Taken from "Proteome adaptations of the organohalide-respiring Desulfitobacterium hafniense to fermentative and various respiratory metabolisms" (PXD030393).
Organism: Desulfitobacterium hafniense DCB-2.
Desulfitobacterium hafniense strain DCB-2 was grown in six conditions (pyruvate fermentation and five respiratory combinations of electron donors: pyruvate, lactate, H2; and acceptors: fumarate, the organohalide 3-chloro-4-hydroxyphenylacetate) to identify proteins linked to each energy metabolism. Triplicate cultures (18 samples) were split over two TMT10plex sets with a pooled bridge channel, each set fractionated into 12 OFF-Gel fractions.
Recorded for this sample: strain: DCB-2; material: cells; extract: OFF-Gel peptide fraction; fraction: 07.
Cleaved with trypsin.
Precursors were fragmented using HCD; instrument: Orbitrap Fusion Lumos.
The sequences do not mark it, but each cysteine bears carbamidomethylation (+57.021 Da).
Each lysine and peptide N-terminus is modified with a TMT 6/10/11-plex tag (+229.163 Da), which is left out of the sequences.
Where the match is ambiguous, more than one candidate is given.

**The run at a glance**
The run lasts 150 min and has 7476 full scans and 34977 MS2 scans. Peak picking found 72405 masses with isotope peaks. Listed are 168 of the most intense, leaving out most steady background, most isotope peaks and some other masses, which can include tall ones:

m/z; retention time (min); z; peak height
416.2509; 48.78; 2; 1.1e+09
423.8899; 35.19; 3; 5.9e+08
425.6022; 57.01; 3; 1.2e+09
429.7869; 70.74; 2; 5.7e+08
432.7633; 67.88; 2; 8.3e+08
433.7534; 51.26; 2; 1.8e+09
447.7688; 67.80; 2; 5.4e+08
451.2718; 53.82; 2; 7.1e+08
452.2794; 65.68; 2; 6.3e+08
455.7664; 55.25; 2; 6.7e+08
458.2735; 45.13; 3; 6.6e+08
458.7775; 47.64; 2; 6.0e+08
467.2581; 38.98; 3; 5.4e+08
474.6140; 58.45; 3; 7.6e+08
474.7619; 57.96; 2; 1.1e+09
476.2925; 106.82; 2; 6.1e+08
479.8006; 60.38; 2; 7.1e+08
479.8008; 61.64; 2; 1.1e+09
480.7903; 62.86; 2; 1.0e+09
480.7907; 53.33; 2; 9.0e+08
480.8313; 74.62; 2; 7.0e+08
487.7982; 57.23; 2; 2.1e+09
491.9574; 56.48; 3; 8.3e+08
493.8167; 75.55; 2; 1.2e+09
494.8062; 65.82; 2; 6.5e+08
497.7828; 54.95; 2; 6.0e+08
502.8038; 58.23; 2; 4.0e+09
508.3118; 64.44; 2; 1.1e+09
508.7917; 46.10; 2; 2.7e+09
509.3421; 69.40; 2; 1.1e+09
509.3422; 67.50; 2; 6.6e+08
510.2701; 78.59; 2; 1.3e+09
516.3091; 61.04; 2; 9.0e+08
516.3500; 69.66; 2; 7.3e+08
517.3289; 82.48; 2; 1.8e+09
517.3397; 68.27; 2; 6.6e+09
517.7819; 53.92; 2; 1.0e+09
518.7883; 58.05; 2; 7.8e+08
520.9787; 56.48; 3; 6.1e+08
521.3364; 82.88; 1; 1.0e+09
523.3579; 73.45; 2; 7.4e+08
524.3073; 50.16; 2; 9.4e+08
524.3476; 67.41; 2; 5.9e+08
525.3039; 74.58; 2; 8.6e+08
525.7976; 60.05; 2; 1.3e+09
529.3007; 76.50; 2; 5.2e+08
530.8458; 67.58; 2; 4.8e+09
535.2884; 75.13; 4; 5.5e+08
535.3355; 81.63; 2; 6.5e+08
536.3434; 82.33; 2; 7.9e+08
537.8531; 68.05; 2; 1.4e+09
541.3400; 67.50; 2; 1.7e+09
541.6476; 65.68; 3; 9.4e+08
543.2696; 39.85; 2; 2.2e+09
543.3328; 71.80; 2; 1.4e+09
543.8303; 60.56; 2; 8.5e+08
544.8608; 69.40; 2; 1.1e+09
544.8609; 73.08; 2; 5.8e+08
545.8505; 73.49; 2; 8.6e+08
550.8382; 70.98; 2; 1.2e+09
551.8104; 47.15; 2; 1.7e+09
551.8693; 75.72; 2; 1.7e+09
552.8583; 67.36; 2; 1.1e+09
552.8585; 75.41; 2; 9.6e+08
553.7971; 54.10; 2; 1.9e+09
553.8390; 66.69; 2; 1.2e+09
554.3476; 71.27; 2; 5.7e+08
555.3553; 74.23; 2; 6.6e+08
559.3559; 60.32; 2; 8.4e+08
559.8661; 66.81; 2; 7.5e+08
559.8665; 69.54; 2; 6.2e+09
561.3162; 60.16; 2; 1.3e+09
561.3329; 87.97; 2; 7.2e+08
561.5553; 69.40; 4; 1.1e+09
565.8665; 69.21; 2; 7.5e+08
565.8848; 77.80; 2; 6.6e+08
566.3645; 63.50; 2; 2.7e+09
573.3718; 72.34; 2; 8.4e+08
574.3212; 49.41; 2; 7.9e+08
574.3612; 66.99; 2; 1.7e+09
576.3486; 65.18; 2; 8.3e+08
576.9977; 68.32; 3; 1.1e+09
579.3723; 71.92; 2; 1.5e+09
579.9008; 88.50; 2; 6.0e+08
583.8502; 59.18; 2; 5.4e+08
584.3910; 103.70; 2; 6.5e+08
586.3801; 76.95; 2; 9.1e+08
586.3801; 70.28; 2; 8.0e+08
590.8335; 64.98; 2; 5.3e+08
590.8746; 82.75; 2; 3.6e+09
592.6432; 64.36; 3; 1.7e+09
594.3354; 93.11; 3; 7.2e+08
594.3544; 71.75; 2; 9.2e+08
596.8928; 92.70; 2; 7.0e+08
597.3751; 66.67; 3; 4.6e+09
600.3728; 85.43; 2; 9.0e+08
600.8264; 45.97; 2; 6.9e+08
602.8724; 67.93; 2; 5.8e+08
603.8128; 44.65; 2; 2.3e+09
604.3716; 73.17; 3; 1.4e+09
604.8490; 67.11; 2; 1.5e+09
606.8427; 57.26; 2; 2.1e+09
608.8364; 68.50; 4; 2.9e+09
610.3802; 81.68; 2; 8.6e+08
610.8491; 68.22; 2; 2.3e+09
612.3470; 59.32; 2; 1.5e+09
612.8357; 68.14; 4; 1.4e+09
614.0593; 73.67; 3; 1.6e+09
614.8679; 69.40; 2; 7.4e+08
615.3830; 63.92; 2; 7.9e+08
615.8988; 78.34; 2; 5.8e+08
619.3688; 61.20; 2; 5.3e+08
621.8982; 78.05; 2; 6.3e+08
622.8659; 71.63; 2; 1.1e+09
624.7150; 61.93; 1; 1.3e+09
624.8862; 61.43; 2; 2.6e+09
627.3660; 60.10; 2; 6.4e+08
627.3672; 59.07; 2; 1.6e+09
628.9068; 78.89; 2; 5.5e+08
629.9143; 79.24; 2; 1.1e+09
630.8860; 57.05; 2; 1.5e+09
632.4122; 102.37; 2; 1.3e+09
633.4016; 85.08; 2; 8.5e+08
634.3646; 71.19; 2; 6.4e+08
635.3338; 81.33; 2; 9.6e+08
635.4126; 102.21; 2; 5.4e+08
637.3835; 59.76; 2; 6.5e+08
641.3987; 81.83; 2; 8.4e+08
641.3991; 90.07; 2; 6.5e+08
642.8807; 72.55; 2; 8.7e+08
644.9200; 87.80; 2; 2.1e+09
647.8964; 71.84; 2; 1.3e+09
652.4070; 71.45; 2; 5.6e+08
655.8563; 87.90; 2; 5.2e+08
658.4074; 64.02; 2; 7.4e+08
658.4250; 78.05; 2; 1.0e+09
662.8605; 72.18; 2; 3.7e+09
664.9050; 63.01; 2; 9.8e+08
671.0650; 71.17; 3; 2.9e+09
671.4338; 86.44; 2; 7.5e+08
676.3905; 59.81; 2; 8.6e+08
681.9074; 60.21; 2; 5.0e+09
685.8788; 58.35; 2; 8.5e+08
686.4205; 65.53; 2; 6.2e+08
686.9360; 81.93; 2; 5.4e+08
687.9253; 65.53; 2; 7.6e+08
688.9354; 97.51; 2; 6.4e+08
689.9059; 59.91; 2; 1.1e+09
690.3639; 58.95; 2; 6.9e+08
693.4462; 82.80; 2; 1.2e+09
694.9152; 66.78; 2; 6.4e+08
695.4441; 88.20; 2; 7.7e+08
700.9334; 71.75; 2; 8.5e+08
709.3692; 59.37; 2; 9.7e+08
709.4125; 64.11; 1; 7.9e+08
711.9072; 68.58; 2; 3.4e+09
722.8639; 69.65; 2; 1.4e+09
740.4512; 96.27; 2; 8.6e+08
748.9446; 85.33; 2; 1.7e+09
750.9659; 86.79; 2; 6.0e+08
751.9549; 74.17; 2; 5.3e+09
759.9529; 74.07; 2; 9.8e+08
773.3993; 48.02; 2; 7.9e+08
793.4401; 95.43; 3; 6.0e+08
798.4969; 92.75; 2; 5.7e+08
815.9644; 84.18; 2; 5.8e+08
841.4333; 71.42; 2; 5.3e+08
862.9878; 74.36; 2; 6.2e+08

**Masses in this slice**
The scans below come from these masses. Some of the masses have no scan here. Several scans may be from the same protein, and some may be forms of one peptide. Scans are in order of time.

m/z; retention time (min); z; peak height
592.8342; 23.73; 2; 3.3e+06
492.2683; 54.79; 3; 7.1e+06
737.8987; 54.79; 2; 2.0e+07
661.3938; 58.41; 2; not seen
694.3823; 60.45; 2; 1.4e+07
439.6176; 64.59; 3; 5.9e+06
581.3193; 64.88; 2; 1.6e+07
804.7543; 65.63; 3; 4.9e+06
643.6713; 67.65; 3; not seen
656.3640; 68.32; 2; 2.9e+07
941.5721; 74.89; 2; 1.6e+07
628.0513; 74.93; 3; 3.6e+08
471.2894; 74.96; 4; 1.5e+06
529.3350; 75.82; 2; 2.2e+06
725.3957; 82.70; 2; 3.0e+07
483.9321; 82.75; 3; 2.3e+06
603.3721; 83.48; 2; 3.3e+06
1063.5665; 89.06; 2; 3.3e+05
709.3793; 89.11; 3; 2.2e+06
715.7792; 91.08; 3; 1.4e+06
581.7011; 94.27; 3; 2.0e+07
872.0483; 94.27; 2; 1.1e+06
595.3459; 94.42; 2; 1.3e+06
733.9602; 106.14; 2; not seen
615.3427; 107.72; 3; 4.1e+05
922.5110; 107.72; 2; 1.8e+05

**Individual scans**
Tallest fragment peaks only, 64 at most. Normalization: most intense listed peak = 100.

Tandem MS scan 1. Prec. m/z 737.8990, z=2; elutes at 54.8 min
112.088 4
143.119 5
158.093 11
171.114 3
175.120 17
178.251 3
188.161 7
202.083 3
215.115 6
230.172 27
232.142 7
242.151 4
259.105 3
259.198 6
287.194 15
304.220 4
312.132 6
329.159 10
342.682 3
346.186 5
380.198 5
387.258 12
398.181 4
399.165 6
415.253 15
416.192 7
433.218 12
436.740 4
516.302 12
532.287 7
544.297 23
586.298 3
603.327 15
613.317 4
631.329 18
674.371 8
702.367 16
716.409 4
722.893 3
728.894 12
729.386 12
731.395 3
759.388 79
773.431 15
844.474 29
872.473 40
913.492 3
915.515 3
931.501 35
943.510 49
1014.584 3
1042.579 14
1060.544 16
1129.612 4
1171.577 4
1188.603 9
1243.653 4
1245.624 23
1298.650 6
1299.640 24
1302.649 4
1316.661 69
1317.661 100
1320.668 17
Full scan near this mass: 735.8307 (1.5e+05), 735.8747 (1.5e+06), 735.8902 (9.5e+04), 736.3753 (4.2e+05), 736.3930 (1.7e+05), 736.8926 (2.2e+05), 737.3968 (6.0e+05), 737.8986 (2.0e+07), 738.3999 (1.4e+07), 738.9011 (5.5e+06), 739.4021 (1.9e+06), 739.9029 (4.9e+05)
Peak labels: 175.120 [y1]; 232.142 [y2]; 346.186 [y3]; 433.218 [y4]; 532.287 [y5]; 603.327 [y6]; 716.409 [y7]; 773.431 [y8]; 844.474 [y9]; 931.501 [y10]; 1060.544 [y11]; 1188.603 [y12]; 287.194 [b1]; 415.253 [b2]; 544.297 [b3]; 631.329 [b4]; 702.367 [b5]; 759.388 [b6]; 872.473 [b7]; 943.510 [b8]; 1042.579 [b9]; 1129.612 [b10]; 1243.653 [b11]; 158.093 [y1-NH3]; 215.115 [y2-NH3]; 329.159 [y3-NH3]; 416.192 [y4-NH3]; 586.298 [y6-NH3]; 913.492 [y10-H2O]; 1171.577 [y12-NH3]; 613.317 [b4-H2O]; 259.198 [a1]; 387.258 [a2]; 516.302 [a3]; 674.371 [a5]; 731.395 [a6]; 915.515 [a8]; 1014.584 [a9]; 728.894 [prec-H2O(2+)]; 729.386 [prec-NH3(2+)]; 143.119 [int. GI-CO]; 171.114 [int. GI]; 202.083 [int. SN]; 242.151 [int. AGI]; 259.105 [int. SNG]; 112.088 [imm(R-NH3)]; 230.172 [whole tag]
Top hit: GQESAGIAVSNGR (firm, 99%)
Source protein: Amidophosphoribosyltransferase (purF, B8FP02)

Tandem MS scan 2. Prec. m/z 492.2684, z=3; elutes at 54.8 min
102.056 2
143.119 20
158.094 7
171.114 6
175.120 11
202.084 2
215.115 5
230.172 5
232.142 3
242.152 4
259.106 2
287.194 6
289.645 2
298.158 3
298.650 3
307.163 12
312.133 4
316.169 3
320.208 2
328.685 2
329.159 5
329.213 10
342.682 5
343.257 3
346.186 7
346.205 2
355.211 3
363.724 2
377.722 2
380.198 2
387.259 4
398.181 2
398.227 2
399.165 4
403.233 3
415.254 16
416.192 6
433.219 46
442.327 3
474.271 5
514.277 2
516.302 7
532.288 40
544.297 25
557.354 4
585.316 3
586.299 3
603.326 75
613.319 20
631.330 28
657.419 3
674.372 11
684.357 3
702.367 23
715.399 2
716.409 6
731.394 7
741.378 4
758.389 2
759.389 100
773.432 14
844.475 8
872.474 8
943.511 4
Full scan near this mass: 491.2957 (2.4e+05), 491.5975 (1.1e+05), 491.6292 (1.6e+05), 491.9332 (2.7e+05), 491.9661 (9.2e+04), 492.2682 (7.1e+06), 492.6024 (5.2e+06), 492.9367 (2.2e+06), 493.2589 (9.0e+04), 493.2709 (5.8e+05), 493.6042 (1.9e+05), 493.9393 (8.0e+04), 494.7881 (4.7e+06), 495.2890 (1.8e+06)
Same neutral mass as scan 1, in a different charge state and at about the same time. Shared peaks include that scan's y2, y3, y4, y5, y6, y7, y8 and y9.
Peak labels: 175.120 [y1]; 232.142 [y2]; 346.186 [y3]; 433.219 [y4]; 532.288 [y5]; 603.326 [y6]; 716.409 [y7]; 773.432 [y8]; 844.475 [y9]; 287.194 [b1]; 415.254 [b2]; 544.297 [b3]; 631.330 [b4]; 702.367 [b5]; 759.389 [b6]; 872.474 [b7]; 943.511 [b8]; 158.094 [y1-NH3]; 215.115 [y2-NH3]; 329.159 [y3-NH3]; 416.192 [y4-NH3]; 514.277 [y5-H2O]; 585.316 [y6-H2O]; 586.299 [y6-NH3]; 398.227 [b2-NH3]; 613.319 [b4-H2O]; 684.357 [b5-H2O]; 741.378 [b6-H2O]; 387.259 [a2]; 516.302 [a3]; 674.372 [a5]; 731.394 [a6]; 143.119 [int. GI-CO]; 171.114 [int. GI]; 202.084 [int. SN]; 242.152 [int. AGI]; 259.106 [int. SNG]; 102.056 [imm(E)]; 230.172 [whole tag]
Top hit: GQESAGIAVSNGR (firm, 99%)
Source protein: Amidophosphoribosyltransferase (purF, B8FP02)

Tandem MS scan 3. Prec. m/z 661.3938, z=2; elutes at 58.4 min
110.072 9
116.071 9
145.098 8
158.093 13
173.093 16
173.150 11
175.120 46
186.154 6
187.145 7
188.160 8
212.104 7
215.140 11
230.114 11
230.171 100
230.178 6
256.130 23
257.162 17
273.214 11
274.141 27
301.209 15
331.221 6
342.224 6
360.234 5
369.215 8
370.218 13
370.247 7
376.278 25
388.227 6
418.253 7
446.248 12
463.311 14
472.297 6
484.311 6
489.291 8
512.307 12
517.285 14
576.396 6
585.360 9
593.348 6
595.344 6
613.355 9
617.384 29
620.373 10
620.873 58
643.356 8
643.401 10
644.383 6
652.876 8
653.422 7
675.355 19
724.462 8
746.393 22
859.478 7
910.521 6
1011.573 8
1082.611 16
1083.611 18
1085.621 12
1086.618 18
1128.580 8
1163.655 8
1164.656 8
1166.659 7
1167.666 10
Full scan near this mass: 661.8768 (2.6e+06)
Peak labels: 376.278 [y1]; 463.311 [y2]; 576.396 [y3]; 446.248 [b2]; 675.355 [b4]; 746.393 [b5]; 859.478 [b6]; 418.253 [a2]; 652.876 [prec-NH3(2+)]; 230.171 [whole tag]
Top hit: SETQAISK (good, 90%)
Source protein: Uncharacterized protein (Dhaf_3936, B8FSG2)

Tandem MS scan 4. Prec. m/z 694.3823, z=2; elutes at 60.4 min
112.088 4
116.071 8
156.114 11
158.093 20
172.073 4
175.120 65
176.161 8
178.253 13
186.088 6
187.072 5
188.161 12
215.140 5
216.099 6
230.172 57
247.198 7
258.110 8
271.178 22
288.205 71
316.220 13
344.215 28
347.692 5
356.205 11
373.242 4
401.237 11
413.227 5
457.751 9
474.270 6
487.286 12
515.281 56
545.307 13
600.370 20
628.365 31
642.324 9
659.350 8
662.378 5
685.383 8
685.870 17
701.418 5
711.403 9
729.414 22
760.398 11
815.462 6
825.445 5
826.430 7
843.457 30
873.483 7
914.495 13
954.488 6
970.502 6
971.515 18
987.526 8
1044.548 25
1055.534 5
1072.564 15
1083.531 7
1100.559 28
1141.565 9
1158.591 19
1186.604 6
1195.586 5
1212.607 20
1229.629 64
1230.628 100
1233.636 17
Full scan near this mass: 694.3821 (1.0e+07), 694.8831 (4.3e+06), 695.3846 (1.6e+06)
Peak labels: 175.120 [y1]; 288.205 [y2]; 474.270 [y4]; 545.307 [y5]; 659.350 [y6]; 760.398 [y7]; 873.483 [y8]; 987.526 [y9]; 1044.548 [y10]; 344.215 [b1]; 401.237 [b2]; 515.281 [b3]; 628.365 [b4]; 729.414 [b5]; 843.457 [b6]; 914.495 [b7]; 971.515 [b8]; 1100.559 [b9]; 158.093 [y1-NH3]; 271.178 [y2-NH3]; 642.324 [y6-NH3]; 970.502 [y9-NH3]; 711.403 [b5-H2O]; 825.445 [b6-H2O]; 826.430 [b6-NH3]; 954.488 [b8-NH3]; 1083.531 [b9-NH3]; 316.220 [a1]; 373.242 [a2]; 487.286 [a3]; 600.370 [a4]; 701.418 [a5]; 815.462 [a6]; 1072.564 [a9]; 685.383 [prec-H2O(2+)]; 685.870 [prec-NH3(2+)]; 172.073 [int. GN]; 186.088 [int. NA]; 187.072 [int. GE]; 215.140 [int. LT]; 216.099 [int. TN]; 258.110 [int. AGE]; 112.088 [imm(R-NH3)]; 230.172 [whole tag]
Top hit: NGNLTNAGELR (firm, 99%)
Source protein: Amidophosphoribosyltransferase (purF, B8FP02)

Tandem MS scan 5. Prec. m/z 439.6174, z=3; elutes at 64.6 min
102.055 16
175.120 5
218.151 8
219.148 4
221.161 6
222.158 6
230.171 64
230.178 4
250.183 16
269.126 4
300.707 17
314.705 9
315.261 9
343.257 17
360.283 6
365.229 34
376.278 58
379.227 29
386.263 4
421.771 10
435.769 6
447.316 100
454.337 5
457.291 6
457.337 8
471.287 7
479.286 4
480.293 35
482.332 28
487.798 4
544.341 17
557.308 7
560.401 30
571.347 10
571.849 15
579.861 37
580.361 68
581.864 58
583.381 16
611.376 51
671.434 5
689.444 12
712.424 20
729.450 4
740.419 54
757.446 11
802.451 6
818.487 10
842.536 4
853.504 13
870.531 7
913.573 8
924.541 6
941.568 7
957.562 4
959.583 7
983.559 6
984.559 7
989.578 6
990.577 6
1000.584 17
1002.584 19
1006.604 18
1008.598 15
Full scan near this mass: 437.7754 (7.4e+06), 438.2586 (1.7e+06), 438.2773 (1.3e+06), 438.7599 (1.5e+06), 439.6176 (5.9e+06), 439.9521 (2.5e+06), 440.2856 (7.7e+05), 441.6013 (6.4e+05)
Peak labels: 376.278 [y1]; 447.316 [y2]; 560.401 [y3]; 689.444 [y4]; 818.487 [y5]; 487.798 [y6(2+)]; 343.257 [b1]; 250.183 [b2(2+)]; 314.705 [b3(2+)]; 757.446 [b4]; 379.227 [b4(2+)]; 870.531 [b5]; 435.769 [b5(2+)]; 941.568 [b6]; 471.287 [b6(2+)]; 671.434 [y4-H2O]; 957.562 [y6-NH3]; 479.286 [y6-NH3(2+)]; 482.332 [b2-NH3]; 611.376 [b3-NH3]; 740.419 [b4-NH3]; 853.504 [b5-NH3]; 924.541 [b6-NH3]; 315.261 [a1]; 729.450 [a4]; 842.536 [a5]; 913.573 [a6]; 102.055 [imm(E)]; 230.171 [whole tag]
Top hit: LREELAK (tentative, 55%); IREELAK (tentative, 40%)
Source protein: Amidophosphoribosyltransferase (purF, B8FP02)

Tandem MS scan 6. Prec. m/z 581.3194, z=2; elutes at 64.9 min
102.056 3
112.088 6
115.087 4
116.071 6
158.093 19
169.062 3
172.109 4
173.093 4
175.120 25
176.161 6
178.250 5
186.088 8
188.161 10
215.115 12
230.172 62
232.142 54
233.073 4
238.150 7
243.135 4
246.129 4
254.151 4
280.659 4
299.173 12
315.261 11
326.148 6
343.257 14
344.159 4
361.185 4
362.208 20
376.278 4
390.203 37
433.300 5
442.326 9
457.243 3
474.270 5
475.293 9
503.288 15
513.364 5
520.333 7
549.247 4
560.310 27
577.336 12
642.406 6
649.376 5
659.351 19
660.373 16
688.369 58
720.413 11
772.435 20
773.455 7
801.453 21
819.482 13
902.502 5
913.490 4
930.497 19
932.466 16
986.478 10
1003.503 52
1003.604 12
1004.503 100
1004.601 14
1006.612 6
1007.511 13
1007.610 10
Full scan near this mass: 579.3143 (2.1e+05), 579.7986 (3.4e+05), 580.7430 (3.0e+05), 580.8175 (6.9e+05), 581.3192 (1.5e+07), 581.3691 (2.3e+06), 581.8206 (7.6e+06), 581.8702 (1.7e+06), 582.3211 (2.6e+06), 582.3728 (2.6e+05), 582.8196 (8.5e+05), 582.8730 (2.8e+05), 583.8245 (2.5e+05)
Peak labels: 175.120 [y1]; 232.142 [y2]; 361.185 [y3]; 474.270 [y4]; 659.351 [y6]; 772.435 [y7]; 390.203 [b1]; 503.288 [b2]; 560.310 [b3]; 688.369 [b4]; 801.453 [b5]; 930.497 [b6]; 158.093 [y1-NH3]; 215.115 [y2-NH3]; 344.159 [y3-NH3]; 457.243 [y4-NH3]; 362.208 [a1]; 475.293 [a2]; 660.373 [a4]; 773.455 [a5]; 902.502 [a6]; 186.088 [int. GQ]; 243.135 [int. LE]; 299.173 [int. IGQ]; 102.056 [imm(E)]; 112.088 [imm(R-NH3)]; 230.172 [whole tag]
Top hit: CIGQLEGR (firm, 99%)
Source protein: Amidophosphoribosyltransferase (purF, B8FP02)

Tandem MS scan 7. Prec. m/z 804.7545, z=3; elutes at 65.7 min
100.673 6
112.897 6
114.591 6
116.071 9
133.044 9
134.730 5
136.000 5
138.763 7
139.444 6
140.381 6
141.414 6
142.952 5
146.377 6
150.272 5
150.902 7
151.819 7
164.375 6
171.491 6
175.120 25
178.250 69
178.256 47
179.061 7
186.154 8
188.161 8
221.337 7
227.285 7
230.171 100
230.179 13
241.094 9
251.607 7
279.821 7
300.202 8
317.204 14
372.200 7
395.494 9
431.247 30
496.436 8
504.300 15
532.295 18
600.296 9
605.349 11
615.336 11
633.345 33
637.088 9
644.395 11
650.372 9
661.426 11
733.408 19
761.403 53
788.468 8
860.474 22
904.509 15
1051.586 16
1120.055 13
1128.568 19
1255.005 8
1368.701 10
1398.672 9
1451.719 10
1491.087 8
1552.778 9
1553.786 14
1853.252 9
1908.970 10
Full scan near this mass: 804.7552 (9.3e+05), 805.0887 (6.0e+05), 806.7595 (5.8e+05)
Peak labels: 175.120 [y1]; 661.426 [y3]; 904.509 [y5]; 1051.586 [y6]; 1552.778 [y11]; 317.204 [b1]; 431.247 [b2]; 532.295 [b3]; 633.345 [b4]; 761.403 [b5]; 860.474 [b6]; 644.395 [y3-NH3]; 615.336 [b4-H2O]; 504.300 [a3]; 605.349 [a4]; 733.408 [a5]; 133.044 [imm(C(cam))]; 230.171 [whole tag]; 1553.786 [y11 13C]
Top hit: SNTTQVANGCVFNEKER (firm, 99%)
Source protein: Global transcriptional regulator CodY (codY, B8FRG7)

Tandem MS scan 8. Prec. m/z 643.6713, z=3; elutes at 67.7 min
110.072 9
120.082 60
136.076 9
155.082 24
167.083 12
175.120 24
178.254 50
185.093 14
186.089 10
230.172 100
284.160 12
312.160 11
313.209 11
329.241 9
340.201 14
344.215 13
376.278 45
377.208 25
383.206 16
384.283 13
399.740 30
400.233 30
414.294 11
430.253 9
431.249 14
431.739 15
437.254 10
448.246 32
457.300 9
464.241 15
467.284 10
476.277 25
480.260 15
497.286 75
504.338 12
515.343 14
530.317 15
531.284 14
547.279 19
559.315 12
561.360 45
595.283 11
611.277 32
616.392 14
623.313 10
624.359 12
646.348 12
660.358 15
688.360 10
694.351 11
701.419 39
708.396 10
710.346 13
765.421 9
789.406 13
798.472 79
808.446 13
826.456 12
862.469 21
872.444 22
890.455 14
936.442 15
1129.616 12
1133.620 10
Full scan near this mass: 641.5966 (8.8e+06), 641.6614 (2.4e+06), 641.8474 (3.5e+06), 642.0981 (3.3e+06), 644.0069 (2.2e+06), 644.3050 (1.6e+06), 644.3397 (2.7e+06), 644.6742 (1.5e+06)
Peak labels: 376.278 [y1]; 504.338 [y2]; 561.360 [y3]; 708.396 [y4]; 765.421 [y5]; 862.469 [y6]; 431.739 [y6(2+)]; 623.313 [b3]; 701.419 [y5-CH4SO]; 798.472 [y6-CH4SO]; 399.740 [y6-CH4SO(2+)]; 936.442 [b6-H2O]; 230.172 [whole tag]
Top hit: M[+31.9898]VMETTIPGM[+15.9949]GQK (speculative, 25%); MVM[+31.9898]ETTIPGM[+15.9949]GQK (speculative, 15%)
Source protein: Prokaryotic membrane lipoprotein lipid attachment site profile (Dhaf_3681, B8FR11), if the peptide is right

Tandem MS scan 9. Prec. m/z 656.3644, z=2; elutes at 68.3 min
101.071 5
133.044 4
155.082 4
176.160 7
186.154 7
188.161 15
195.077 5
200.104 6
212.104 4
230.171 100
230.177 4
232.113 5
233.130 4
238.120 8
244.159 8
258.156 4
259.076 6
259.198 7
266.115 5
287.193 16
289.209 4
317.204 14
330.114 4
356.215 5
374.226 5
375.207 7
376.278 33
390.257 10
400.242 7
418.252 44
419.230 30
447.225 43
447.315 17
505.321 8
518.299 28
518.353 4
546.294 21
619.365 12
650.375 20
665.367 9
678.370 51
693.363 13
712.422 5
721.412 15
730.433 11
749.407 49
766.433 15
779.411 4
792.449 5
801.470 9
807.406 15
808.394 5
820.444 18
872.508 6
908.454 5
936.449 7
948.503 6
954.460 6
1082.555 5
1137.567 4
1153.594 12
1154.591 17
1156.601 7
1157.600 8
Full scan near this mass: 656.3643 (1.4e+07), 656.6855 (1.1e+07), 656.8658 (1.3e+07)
Peak labels: 376.278 [y1]; 505.321 [y2]; 619.365 [y3]; 766.433 [y4]; 287.193 [b1]; 447.225 [b2]; 546.294 [b3]; 693.363 [b4]; 807.406 [b5]; 936.449 [b6]; 749.407 [y4-NH3]; 375.207 [y4-NH3(2+)]; 259.198 [a1]; 419.230 [a2]; 518.299 [a3]; 665.367 [a4]; 779.411 [a5]; 908.454 [a6]; 133.044 [imm(C(cam))]; 230.171 [whole tag]
Top hit: GCVFNEK (firm, 99%)
Source protein: Global transcriptional regulator CodY (codY, B8FRG7)

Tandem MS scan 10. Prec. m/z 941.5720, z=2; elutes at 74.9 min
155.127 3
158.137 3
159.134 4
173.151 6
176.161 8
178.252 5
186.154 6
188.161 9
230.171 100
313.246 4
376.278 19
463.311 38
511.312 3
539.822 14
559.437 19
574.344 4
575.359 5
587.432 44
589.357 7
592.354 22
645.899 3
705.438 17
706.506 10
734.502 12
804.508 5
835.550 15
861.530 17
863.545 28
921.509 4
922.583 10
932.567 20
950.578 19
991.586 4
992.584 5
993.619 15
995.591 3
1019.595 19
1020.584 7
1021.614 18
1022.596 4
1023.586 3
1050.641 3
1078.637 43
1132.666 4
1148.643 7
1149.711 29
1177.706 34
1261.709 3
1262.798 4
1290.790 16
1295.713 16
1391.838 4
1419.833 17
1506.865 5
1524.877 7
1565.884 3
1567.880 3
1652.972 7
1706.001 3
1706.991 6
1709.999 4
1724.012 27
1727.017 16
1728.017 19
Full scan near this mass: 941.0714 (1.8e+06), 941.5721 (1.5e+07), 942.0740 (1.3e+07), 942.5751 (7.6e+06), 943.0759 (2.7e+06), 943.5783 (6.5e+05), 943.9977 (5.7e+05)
Peak labels: 376.278 [y1]; 463.311 [y2]; 592.354 [y3]; 705.438 [y4]; 804.508 [y5]; 861.530 [y6]; 932.567 [y7]; 1019.595 [y8]; 1148.643 [y9]; 1295.713 [y10]; 587.432 [b1]; 734.502 [b2]; 863.545 [b3]; 950.578 [b4]; 1021.614 [b5]; 511.312 [b5(2+)]; 1078.637 [b6]; 539.822 [b6(2+)]; 1177.706 [b7]; 589.357 [b7(2+)]; 1290.790 [b8]; 645.899 [b8(2+)]; 1419.833 [b9]; 1506.865 [b10]; 574.344 [y3-H2O]; 559.437 [a1]; 706.506 [a2]; 835.550 [a3]; 922.583 [a4]; 993.619 [a5]; 1050.641 [a6]; 1149.711 [a7]; 1262.798 [a8]; 1391.838 [a9]; 230.171 [whole tag]
Top hit: KFESAGVIESK (firm, 99%)
Source protein: Global transcriptional regulator CodY (codY, B8FRG7)

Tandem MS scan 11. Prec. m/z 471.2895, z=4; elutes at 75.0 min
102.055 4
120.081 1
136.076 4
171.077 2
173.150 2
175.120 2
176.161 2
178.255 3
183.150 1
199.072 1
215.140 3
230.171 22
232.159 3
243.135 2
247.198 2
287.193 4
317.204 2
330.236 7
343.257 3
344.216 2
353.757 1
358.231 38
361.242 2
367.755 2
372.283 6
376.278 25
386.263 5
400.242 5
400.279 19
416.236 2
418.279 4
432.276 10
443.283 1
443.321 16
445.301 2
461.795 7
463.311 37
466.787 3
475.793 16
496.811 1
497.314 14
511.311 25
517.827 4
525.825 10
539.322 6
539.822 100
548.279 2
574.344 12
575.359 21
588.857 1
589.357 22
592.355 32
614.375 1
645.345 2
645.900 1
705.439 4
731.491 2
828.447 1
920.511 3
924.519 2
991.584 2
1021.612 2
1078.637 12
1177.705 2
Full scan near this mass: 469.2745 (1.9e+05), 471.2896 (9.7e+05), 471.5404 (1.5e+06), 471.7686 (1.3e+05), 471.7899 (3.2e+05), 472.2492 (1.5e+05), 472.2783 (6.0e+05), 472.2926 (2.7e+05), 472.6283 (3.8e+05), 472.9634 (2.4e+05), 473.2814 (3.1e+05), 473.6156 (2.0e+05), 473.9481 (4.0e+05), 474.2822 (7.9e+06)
Same neutral mass as scan 10, in a different charge state and at about the same time. Shared peaks include that scan's b6(2+), b7, b7(2+), b8(2+), y1, y2, y3 and y4.
Peak labels: 376.278 [y1]; 463.311 [y2]; 232.159 [y2(2+)]; 592.355 [y3]; 705.439 [y4]; 466.787 [y7(2+)]; 367.755 [b2(2+)]; 432.276 [b3(2+)]; 475.793 [b4(2+)]; 1021.612 [b5]; 511.311 [b5(2+)]; 1078.637 [b6]; 539.822 [b6(2+)]; 1177.705 [b7]; 589.357 [b7(2+)]; 645.900 [b8(2+)]; 445.301 [y2-H2O]; 574.344 [y3-H2O]; 344.216 [y4-H2O(2+)]; 215.140 [int. IE-CO]; 243.135 [int. IE]; 102.055 [imm(E)]; 120.081 [imm(F)]; 230.171 [whole tag]
Top hit: KFESAGVIESK (firm, 99%)
Source protein: Global transcriptional regulator CodY (codY, B8FRG7)

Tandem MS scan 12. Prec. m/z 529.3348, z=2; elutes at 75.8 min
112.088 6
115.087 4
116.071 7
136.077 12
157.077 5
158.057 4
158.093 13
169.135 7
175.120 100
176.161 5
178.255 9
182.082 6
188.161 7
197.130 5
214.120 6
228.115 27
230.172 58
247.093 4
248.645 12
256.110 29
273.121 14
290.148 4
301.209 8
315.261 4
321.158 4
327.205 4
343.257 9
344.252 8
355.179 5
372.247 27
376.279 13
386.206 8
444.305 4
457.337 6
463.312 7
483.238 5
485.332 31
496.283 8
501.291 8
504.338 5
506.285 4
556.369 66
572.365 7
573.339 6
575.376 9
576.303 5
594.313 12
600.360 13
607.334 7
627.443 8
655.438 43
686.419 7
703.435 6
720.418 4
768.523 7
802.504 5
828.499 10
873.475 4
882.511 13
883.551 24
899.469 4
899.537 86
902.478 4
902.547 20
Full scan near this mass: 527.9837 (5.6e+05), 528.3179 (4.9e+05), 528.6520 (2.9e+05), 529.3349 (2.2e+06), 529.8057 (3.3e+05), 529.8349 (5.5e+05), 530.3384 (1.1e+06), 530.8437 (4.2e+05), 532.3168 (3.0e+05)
Peak labels: 175.120 [y1]; 290.148 [y2]; 573.339 [y5]; 301.209 [b1]; 485.332 [b3]; 655.438 [b5]; 768.523 [b6]; 883.551 [b7]; 158.093 [y1-NH3]; 273.121 [y2-NH3]; 386.206 [y3-NH3]; 457.337 [a3]; 627.443 [a5]; 112.088 [imm(R-NH3)]; 230.172 [whole tag]
Top hit: ALAIGIDR (good, 90%); AALIGIDR (speculative, 5%)
Source protein: Extracellular solute-binding protein family 5 (Dhaf_0331, B8G0X9)

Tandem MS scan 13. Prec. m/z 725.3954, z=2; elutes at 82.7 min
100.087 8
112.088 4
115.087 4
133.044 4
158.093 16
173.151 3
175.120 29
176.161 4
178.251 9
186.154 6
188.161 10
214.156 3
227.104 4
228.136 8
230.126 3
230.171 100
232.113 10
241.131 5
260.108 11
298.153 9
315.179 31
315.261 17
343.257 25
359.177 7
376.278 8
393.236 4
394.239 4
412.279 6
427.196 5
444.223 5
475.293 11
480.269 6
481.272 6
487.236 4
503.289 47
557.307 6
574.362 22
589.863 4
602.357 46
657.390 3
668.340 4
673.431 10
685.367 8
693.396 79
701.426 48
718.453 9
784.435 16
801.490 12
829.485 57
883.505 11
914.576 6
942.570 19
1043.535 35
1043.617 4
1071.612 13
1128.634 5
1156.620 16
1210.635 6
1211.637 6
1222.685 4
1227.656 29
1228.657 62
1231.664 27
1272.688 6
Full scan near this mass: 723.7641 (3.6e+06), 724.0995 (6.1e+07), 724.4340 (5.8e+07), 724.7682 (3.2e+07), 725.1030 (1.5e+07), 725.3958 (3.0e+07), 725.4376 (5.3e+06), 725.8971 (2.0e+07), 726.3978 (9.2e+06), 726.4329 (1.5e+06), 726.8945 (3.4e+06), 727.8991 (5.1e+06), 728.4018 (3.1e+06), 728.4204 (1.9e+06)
Peak labels: 175.120 [y1]; 343.257 [b1]; 503.289 [b2]; 602.357 [b3]; 701.426 [b4]; 829.485 [b5]; 942.570 [b6]; 1071.612 [b7]; 1128.634 [b8]; 158.093 [y1-NH3]; 315.179 [y3-CH4SO]; 444.223 [y4-CH4SO]; 557.307 [y5-CH4SO]; 685.367 [y6-CH4SO]; 784.435 [y7-CH4SO]; 883.505 [y8-CH4SO]; 1043.535 [y9-CH4SO]; 315.261 [a1]; 475.293 [a2]; 574.362 [a3]; 673.431 [a4]; 801.490 [a5]; 914.576 [a6]; 1043.617 [a7]; 693.396 [prec-CH4SO(2+)]; 359.177 [int. CVV]; 487.236 [int. CVVQ]; 112.088 [imm(R-NH3)]; 133.044 [imm(C(cam))]; 230.171 [whole tag]
Top hit: LCVVQIEGM[+15.9949]R (firm, 99%)
Source protein: 4Fe-4S ferredoxin, iron-sulphur binding, conserved site (Dhaf_3777, B8FRN3)

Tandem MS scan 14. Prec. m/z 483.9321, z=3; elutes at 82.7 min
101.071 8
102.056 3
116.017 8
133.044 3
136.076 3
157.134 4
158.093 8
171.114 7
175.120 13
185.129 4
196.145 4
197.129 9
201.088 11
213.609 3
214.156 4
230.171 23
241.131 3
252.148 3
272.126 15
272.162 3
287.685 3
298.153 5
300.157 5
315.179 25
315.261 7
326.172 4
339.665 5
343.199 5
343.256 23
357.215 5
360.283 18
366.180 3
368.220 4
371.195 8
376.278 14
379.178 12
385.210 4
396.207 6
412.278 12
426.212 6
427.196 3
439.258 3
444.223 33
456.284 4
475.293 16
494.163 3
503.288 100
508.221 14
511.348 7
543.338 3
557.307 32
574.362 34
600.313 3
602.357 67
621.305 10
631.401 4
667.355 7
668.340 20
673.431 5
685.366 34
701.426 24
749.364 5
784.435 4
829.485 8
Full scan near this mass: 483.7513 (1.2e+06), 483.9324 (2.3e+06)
Same neutral mass as scan 13, in a different charge state and at about the same time. The peaks in common include that scan's b1, b2, b3, b4, b5 and y1.
Peak labels: 175.120 [y1]; 379.178 [y3]; 508.221 [y4]; 621.305 [y5]; 749.364 [y6]; 343.256 [b1]; 503.288 [b2]; 602.357 [b3]; 701.426 [b4]; 829.485 [b5]; 158.093 [y1-NH3]; 315.179 [y3-CH4SO]; 444.223 [y4-CH4SO]; 557.307 [y5-CH4SO]; 685.366 [y6-CH4SO]; 366.180 [y6-H2O(2+)]; 784.435 [y7-CH4SO]; 315.261 [a1]; 475.293 [a2]; 574.362 [a3]; 673.431 [a4]; 300.157 [int. IEG]; 371.195 [int. QIE]; 101.071 [imm(Q)]; 102.056 [imm(E)]; 133.044 [imm(C(cam))]; 230.171 [whole tag]
Top hit: LCVVQIEGM[+15.9949]R (firm, 99%)
Source protein: 4Fe-4S ferredoxin, iron-sulphur binding, conserved site (Dhaf_3777, B8FRN3)

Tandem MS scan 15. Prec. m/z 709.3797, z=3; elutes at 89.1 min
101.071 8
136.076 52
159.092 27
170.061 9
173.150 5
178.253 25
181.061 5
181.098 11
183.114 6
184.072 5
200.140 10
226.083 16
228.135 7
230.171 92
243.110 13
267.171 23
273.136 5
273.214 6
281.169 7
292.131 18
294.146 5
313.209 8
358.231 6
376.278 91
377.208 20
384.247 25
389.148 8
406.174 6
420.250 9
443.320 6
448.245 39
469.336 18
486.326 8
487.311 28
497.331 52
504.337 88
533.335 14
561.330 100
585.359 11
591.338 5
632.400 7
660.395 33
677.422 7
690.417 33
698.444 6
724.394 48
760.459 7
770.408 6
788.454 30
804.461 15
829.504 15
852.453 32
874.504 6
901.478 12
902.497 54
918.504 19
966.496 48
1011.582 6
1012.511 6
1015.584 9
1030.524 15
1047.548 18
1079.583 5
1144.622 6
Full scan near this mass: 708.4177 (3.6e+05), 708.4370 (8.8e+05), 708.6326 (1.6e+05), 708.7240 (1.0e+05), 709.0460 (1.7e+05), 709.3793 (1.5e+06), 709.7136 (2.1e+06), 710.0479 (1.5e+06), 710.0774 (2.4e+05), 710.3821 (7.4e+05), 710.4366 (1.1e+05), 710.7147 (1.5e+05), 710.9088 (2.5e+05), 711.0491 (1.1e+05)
Peak labels: 376.278 [y1]; 504.337 [y2]; 690.417 [y3]; 804.461 [y4]; 918.504 [y5]; 1047.548 [y6]; 377.208 [b1]; 448.245 [b2]; 561.330 [b3]; 724.394 [b4]; 852.453 [b5]; 966.496 [b6]; 1079.583 [b7]; 486.326 [y2-H2O]; 487.311 [y2-NH3]; 901.478 [y5-NH3]; 1030.524 [y6-NH3]; 384.247 [b2-CH4SO]; 497.331 [b3-CH4SO]; 660.395 [b4-CH4SO]; 788.454 [b5-CH4SO]; 902.497 [b6-CH4SO]; 1015.584 [b7-CH4SO]; 1144.622 [b8-CH4SO]; 420.250 [a2]; 533.335 [a3]; 200.140 [int. NI-CO]; 228.135 [int. NI]; 243.110 [int. QN]; 292.131 [int. YQ]; 406.174 [int. YQN]; 101.071 [imm(Q)]; 136.076 [imm(Y)]; 159.092 [imm(W)]; 230.171 [whole tag]
Top hit: M[+15.9949]AIYQNIENNWQK (firm, 99%)
Source protein: Prokaryotic membrane lipoprotein lipid attachment site profile (Dhaf_3681, B8FR11)

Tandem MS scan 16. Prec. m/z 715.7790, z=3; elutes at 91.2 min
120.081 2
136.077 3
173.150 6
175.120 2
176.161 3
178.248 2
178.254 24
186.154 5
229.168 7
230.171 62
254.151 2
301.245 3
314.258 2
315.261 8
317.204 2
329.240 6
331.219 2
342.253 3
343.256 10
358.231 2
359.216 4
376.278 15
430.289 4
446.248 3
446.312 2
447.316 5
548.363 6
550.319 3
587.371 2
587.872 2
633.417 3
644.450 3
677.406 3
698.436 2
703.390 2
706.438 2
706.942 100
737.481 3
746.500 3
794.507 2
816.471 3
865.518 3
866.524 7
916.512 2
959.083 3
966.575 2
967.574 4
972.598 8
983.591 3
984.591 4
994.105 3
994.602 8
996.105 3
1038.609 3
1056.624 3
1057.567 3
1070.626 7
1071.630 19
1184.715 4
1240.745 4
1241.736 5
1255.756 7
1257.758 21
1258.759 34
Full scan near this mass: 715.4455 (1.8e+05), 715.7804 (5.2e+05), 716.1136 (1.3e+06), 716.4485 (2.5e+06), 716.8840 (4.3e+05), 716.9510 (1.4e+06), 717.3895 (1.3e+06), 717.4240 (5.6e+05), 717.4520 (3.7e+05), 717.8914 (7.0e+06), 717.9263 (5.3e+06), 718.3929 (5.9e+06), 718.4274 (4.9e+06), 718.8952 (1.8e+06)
Peak labels: 376.278 [y1]; 633.417 [y4]; 746.500 [y5]; 972.598 [y7]; 317.204 [b1]; 446.248 [b2]; 703.390 [b5]; 816.471 [b6]; 587.371 [b7(2+)]; 230.171 [whole tag]; 587.872 [b7(2+) 13C]
Top hit: SEIGSLKPEIGSLK (good, 90%)
Source protein: Uncharacterized protein (Dhaf_3936, B8FSG2)

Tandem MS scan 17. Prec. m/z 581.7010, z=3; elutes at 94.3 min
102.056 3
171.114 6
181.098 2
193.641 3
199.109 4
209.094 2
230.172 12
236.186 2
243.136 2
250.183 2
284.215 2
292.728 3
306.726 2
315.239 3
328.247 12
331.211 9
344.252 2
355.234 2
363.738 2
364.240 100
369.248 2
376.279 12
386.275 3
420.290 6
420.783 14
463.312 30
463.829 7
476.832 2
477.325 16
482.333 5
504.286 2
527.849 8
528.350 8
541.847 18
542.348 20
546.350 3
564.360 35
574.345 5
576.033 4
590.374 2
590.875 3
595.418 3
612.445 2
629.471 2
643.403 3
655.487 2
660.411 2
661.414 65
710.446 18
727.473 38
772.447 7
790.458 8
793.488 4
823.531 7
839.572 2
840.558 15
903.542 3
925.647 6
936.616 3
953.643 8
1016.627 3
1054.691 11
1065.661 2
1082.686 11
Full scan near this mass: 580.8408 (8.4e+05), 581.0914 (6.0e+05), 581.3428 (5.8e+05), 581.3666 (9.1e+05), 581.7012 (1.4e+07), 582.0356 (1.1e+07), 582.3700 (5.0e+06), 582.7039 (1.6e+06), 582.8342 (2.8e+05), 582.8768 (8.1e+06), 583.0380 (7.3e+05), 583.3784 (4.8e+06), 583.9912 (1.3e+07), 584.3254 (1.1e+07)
Peak labels: 376.279 [y1]; 463.312 [y2]; 564.360 [y3]; 661.414 [y4]; 331.211 [y4(2+)]; 790.458 [y5]; 903.542 [y6]; 1016.627 [y7]; 386.275 [b1]; 193.641 [b1(2+)]; 250.183 [b2(2+)]; 612.445 [b3]; 306.726 [b3(2+)]; 727.473 [b4]; 364.240 [b4(2+)]; 840.558 [b5]; 420.783 [b5(2+)]; 953.643 [b6]; 477.325 [b6(2+)]; 1082.686 [b7]; 541.847 [b7(2+)]; 590.374 [b8(2+)]; 546.350 [y3-H2O]; 643.403 [y4-H2O]; 772.447 [y5-H2O]; 482.333 [b2-NH3]; 595.418 [b3-NH3]; 710.446 [b4-NH3]; 355.234 [b4-H2O(2+)]; 823.531 [b5-NH3]; 936.616 [b6-NH3]; 1065.661 [b7-NH3]; 925.647 [a6]; 1054.691 [a7]; 171.114 [int. PT-CO]; 181.098 [int. PT-H2O]; 199.109 [int. PT]; 243.136 [int. LE]; 102.056 [imm(E)]; 230.172 [whole tag]; 542.348 [b7(2+) 13C]; 590.875 [b8(2+) 13C]
Top hit: RLIDILEPTSK (firm, 99%)
Source protein: Small ribosomal subunit protein uS10 (rpsJ, B8G1W5)

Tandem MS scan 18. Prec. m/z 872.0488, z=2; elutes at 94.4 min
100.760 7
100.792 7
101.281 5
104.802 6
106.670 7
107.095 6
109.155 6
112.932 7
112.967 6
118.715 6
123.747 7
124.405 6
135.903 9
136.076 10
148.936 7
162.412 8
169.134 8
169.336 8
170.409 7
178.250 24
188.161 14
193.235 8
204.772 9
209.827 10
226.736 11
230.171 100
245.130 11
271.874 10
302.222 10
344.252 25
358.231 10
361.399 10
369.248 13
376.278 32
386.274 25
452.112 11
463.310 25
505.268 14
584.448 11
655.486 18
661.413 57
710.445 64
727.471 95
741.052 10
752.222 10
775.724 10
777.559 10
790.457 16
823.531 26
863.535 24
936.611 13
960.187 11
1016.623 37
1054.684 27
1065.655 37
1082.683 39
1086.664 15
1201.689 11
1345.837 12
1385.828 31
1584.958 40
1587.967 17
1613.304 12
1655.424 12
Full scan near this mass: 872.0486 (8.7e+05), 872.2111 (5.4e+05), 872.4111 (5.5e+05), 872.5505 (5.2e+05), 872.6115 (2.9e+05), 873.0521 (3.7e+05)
The same neutral mass as scan 17, at another charge and at about the same time. Shared peaks include that scan's b1, b4, b7, y1, y2, y4, y5 and y7.
Peak labels: 376.278 [y1]; 463.310 [y2]; 661.413 [y4]; 790.457 [y5]; 1016.623 [y7]; 386.274 [b1]; 727.471 [b4]; 1082.683 [b7]; 710.445 [b4-NH3]; 823.531 [b5-NH3]; 936.611 [b6-NH3]; 1065.655 [b7-NH3]; 584.448 [a3]; 1054.684 [a7]; 863.535 [prec-NH3(2+)]; 230.171 [whole tag]
Top hit: RLIDILEPTSK (firm, 99%)
Source protein: Small ribosomal subunit protein uS10 (rpsJ, B8G1W5)

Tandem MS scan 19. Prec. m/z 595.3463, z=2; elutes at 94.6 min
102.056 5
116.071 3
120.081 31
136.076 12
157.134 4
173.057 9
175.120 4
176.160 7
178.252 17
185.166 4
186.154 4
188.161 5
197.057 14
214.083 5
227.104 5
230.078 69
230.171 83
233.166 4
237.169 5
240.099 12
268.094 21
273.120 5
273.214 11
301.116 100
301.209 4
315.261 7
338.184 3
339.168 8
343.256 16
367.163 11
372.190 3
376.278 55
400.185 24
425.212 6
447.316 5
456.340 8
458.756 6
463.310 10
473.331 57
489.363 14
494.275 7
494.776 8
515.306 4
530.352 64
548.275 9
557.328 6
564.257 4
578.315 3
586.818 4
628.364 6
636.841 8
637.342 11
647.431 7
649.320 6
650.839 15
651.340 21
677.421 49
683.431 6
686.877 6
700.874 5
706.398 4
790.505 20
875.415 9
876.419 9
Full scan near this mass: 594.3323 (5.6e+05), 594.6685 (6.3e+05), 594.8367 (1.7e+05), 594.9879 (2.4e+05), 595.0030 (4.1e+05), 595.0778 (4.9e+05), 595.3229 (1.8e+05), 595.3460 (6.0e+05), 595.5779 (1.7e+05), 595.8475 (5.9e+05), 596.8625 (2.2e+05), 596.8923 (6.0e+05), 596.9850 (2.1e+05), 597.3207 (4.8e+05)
Peak labels: no assignments
Top hit: no peptide assigned

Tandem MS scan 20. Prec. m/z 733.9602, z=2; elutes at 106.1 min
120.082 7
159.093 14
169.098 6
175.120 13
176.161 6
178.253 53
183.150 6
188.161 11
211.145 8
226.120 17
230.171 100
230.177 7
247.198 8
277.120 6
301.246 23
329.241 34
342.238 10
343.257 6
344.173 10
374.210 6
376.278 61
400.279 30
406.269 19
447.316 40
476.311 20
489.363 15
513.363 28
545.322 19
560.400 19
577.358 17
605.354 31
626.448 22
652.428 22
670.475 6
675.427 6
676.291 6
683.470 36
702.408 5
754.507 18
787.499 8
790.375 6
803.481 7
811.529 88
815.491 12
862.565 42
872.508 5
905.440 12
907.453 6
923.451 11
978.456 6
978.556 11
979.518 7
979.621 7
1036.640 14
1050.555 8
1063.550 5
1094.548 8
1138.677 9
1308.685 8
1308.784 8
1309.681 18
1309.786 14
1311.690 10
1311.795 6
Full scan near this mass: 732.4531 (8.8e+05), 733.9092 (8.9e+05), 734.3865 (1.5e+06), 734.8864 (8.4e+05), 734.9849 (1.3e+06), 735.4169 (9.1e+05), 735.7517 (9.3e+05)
Peak labels: 376.278 [y1]; 489.363 [y2]; 652.428 [y3]; 862.565 [y5]; 1138.677 [y7]; 329.241 [b1]; 476.311 [b2]; 605.354 [b3]; 702.408 [b4]; 815.491 [b5]; 978.556 [b6]; 301.246 [a1]; 577.358 [a3]; 787.499 [a5]; 374.210 [int. PIY]; 120.082 [imm(F)]; 230.171 [whole tag]
Top hit: VFEPIYLK (firm, 99%)
Source protein: Binding-protein-dependent transport systems inner membrane component (Dhaf_2581, B8FV99)

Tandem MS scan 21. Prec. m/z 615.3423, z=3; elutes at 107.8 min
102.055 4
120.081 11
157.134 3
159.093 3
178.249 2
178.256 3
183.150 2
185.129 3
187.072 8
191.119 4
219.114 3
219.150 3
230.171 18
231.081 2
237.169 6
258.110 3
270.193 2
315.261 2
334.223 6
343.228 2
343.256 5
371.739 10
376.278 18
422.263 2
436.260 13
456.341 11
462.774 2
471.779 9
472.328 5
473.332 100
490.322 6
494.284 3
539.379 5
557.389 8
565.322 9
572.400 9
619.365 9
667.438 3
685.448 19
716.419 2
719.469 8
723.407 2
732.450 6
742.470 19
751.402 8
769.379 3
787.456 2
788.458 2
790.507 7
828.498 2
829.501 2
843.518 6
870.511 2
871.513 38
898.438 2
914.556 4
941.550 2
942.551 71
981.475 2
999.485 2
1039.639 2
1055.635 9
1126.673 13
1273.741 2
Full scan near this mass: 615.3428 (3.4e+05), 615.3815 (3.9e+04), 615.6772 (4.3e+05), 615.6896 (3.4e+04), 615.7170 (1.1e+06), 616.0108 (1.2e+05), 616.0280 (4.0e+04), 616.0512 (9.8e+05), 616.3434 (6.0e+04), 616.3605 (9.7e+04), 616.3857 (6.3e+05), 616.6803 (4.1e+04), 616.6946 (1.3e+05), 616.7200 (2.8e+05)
Peak labels: 376.278 [y1]; 490.322 [y2]; 619.365 [y3]; 732.450 [y4]; 494.284 [b2]; 565.322 [b3]; 751.402 [b4]; 898.438 [b5]; 999.485 [b6]; 981.475 [b6-H2O]; 723.407 [a4]; 102.055 [imm(E)]; 159.093 [imm(W)]; 230.171 [whole tag]
Top hit: TYAWM[+15.9949]TLLENK (good, 90%)
Source protein: Binding-protein-dependent transport systems inner membrane component (Dhaf_2581, B8FV99)
Apparently also in the isolation window: ILTQGEAIAFVPK, 3+, precursor 615.72. Ions: 456.341 [b2]; 473.332 [y2]; 557.389 [b3]; 572.400 [y3]; 685.448 [b4]; 719.469 [y4]; 742.470 [b5]; 790.507 [y5]; 871.513 [b6]; 942.551 [b7]; 1055.635 [b8]; 1126.673 [b9]; 1273.741 [b10]

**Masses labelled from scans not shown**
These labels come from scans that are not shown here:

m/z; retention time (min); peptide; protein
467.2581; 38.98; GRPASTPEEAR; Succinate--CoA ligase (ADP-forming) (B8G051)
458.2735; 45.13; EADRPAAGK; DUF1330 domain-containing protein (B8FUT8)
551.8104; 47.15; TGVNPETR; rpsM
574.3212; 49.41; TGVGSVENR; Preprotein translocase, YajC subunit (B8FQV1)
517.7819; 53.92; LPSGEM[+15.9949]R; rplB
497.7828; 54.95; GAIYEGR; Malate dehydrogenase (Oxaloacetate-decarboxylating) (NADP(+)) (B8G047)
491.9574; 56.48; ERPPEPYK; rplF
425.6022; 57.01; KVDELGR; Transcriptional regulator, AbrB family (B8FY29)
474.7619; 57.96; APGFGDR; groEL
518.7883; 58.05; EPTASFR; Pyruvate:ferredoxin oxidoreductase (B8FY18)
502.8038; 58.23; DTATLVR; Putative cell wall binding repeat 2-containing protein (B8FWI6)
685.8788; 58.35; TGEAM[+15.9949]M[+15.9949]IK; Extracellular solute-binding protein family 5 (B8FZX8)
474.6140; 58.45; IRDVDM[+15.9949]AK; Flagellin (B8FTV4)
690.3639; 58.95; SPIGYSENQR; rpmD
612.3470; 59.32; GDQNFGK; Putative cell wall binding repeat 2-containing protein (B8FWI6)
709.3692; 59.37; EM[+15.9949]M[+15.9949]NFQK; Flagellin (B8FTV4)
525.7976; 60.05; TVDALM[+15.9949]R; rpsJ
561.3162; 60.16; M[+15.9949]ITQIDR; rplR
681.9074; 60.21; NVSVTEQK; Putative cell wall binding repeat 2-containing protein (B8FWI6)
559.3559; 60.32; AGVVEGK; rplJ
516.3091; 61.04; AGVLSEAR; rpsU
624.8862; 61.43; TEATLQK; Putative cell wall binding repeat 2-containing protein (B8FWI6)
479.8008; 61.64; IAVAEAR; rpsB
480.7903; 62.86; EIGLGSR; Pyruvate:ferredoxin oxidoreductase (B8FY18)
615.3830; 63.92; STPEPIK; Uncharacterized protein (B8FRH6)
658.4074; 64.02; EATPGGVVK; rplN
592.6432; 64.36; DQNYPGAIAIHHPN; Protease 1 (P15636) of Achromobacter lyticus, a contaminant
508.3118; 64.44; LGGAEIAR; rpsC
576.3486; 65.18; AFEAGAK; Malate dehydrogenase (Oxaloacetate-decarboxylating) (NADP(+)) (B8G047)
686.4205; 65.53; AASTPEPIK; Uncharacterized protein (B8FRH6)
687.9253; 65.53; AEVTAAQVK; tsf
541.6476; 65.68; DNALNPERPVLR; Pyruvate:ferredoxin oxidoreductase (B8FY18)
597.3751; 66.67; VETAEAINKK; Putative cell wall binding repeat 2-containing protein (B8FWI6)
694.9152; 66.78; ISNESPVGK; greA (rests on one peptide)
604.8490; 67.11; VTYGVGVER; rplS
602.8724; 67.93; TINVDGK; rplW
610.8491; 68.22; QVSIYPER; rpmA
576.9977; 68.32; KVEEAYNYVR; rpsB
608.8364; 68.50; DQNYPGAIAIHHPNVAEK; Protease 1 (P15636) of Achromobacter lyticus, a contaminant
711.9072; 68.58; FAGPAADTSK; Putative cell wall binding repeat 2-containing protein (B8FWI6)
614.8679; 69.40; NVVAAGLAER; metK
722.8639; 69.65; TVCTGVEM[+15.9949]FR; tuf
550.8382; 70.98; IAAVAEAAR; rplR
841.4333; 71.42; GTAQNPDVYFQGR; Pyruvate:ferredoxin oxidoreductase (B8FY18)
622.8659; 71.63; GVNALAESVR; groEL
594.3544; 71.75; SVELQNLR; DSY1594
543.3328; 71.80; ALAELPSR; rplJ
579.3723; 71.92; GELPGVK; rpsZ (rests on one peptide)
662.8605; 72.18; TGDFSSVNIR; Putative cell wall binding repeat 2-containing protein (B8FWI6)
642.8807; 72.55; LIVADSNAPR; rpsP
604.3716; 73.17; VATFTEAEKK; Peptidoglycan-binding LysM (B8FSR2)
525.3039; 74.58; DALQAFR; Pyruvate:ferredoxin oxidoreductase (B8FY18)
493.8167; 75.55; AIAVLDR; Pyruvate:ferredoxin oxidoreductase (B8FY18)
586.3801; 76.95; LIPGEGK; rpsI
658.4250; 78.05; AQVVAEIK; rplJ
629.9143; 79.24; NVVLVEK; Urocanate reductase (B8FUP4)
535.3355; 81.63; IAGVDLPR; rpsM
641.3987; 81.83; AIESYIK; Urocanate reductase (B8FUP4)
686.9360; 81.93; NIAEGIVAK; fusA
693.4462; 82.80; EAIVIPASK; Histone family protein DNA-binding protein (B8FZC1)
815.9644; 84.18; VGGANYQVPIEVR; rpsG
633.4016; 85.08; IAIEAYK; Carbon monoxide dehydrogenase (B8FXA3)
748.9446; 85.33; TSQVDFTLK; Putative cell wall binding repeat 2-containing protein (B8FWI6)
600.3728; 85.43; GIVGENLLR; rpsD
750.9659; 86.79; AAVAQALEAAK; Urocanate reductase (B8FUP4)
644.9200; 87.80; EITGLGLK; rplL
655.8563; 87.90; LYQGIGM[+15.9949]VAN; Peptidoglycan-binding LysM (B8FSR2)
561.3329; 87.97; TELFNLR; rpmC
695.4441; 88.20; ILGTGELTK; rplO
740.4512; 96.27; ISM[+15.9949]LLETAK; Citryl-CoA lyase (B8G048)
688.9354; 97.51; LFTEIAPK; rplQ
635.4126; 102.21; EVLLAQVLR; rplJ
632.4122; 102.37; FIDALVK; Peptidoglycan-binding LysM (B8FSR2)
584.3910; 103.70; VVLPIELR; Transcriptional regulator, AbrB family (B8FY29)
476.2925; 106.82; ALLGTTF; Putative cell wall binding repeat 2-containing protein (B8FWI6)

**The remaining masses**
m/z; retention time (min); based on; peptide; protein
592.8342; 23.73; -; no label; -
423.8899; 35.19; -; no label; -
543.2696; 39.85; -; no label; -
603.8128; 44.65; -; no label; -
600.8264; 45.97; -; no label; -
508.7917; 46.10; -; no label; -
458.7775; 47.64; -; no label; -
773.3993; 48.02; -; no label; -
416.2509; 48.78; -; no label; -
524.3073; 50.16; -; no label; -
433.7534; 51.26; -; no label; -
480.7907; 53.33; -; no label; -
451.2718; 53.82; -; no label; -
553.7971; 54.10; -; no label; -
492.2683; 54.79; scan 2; GQESAGIAVSNGR; purF
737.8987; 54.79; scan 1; GQESAGIAVSNGR; purF
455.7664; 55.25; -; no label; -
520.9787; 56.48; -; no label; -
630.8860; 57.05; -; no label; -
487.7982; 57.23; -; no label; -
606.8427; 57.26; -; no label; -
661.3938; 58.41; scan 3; SETQAISK; Uncharacterized protein (B8FSG2)
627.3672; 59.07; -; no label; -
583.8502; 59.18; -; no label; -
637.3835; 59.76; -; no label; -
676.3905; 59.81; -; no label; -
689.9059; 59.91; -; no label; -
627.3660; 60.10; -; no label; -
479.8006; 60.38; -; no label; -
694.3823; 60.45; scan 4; NGNLTNAGELR; purF
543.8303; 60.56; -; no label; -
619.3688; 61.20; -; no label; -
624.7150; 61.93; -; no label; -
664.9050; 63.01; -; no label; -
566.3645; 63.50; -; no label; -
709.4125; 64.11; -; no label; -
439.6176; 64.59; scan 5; LREELAK (I or L uncertain); purF
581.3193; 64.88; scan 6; CIGQLEGR; purF
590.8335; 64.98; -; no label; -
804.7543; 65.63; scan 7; SNTTQVANGCVFNEKER; codY
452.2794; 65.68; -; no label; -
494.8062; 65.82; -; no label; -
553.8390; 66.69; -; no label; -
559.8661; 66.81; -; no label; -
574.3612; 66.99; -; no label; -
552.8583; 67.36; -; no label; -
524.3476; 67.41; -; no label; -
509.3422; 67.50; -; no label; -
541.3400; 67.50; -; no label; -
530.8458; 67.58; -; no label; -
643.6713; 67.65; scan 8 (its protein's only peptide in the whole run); M[+31.9898]VMETTIPGM[+15.9949]GQK (only a guess); Prokaryotic membrane lipoprotein lipid attachment site profile (B8FR11), if the peptide is right (rests on one peptide)
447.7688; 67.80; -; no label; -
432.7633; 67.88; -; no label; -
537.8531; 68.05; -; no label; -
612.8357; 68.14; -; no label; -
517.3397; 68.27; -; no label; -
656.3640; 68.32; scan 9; GCVFNEK; codY
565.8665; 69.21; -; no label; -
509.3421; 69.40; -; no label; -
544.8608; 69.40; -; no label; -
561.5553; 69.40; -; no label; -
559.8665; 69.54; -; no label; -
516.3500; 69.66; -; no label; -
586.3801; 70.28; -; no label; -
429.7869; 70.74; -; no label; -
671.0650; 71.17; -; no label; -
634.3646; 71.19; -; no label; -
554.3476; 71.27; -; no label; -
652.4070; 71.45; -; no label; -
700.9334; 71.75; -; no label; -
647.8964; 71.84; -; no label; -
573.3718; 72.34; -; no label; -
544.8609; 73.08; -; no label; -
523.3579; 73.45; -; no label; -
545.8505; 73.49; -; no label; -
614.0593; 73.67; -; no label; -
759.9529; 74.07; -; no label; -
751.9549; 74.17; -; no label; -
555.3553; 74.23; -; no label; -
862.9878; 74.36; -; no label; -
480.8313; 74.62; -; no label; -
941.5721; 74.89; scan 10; KFESAGVIESK; codY
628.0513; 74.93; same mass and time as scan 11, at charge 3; KFESAGVIESK; codY
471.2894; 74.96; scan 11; KFESAGVIESK; codY
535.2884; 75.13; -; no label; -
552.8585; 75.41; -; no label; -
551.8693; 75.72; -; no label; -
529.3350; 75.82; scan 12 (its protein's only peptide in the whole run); ALAIGIDR; Extracellular solute-binding protein family 5 (B8G0X9) (rests on one peptide)
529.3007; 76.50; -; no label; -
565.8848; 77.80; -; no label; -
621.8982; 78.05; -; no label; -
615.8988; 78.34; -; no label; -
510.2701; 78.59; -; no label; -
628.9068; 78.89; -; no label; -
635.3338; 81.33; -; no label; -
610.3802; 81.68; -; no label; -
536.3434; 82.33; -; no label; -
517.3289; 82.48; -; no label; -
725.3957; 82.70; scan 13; LCVVQIEGM[+15.9949]R; 4Fe-4S ferredoxin, iron-sulphur binding, conserved site (B8FRN3)
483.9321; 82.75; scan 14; LCVVQIEGM[+15.9949]R; 4Fe-4S ferredoxin, iron-sulphur binding, conserved site (B8FRN3)
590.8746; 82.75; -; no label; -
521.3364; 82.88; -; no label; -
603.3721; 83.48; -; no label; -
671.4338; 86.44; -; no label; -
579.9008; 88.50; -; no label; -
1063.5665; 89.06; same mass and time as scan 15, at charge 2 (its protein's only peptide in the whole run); M[+15.9949]AIYQNIENNWQK; Prokaryotic membrane lipoprotein lipid attachment site profile (B8FR11) (rests on one peptide)
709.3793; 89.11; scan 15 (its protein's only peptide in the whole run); M[+15.9949]AIYQNIENNWQK; Prokaryotic membrane lipoprotein lipid attachment site profile (B8FR11) (rests on one peptide)
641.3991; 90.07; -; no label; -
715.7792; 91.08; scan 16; SEIGSLKPEIGSLK; Uncharacterized protein (B8FSG2)
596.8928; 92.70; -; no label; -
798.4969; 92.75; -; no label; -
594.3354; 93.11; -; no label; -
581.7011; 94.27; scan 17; RLIDILEPTSK; rpsJ
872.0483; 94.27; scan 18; RLIDILEPTSK; rpsJ
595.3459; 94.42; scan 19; no label; -
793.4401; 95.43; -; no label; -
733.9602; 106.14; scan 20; VFEPIYLK; Binding-protein-dependent transport systems inner membrane component (B8FV99)
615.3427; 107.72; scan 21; TYAWM[+15.9949]TLLENK; Binding-protein-dependent transport systems inner membrane component (B8FV99)
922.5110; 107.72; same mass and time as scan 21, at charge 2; TYAWM[+15.9949]TLLENK; Binding-protein-dependent transport systems inner membrane component (B8FV99)

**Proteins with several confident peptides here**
- Scans 1, 2, 4, 5 and 6: 4 peptides of Amidophosphoribosyltransferase (purF, B8FP02). These scans cover residues 40-52, 116-131 and 195-202 of its 472 residues.
- Scans 3 and 16: 2 peptides of Uncharacterized protein (Dhaf_3936, B8FSG2). These scans cover residues 28-49 of its 76 residues.
- Scans 7, 9, 10 and 11: 3 peptides of Global transcriptional regulator CodY (codY, B8FRG7). These scans cover residues 89-105 and 225-235 of its 262 residues.
- Scans 20 and 21: 2 peptides of Binding-protein-dependent transport systems inner membrane component (Dhaf_2581, B8FV99). These scans cover residues 48-55 and 109-119 of its 274 residues.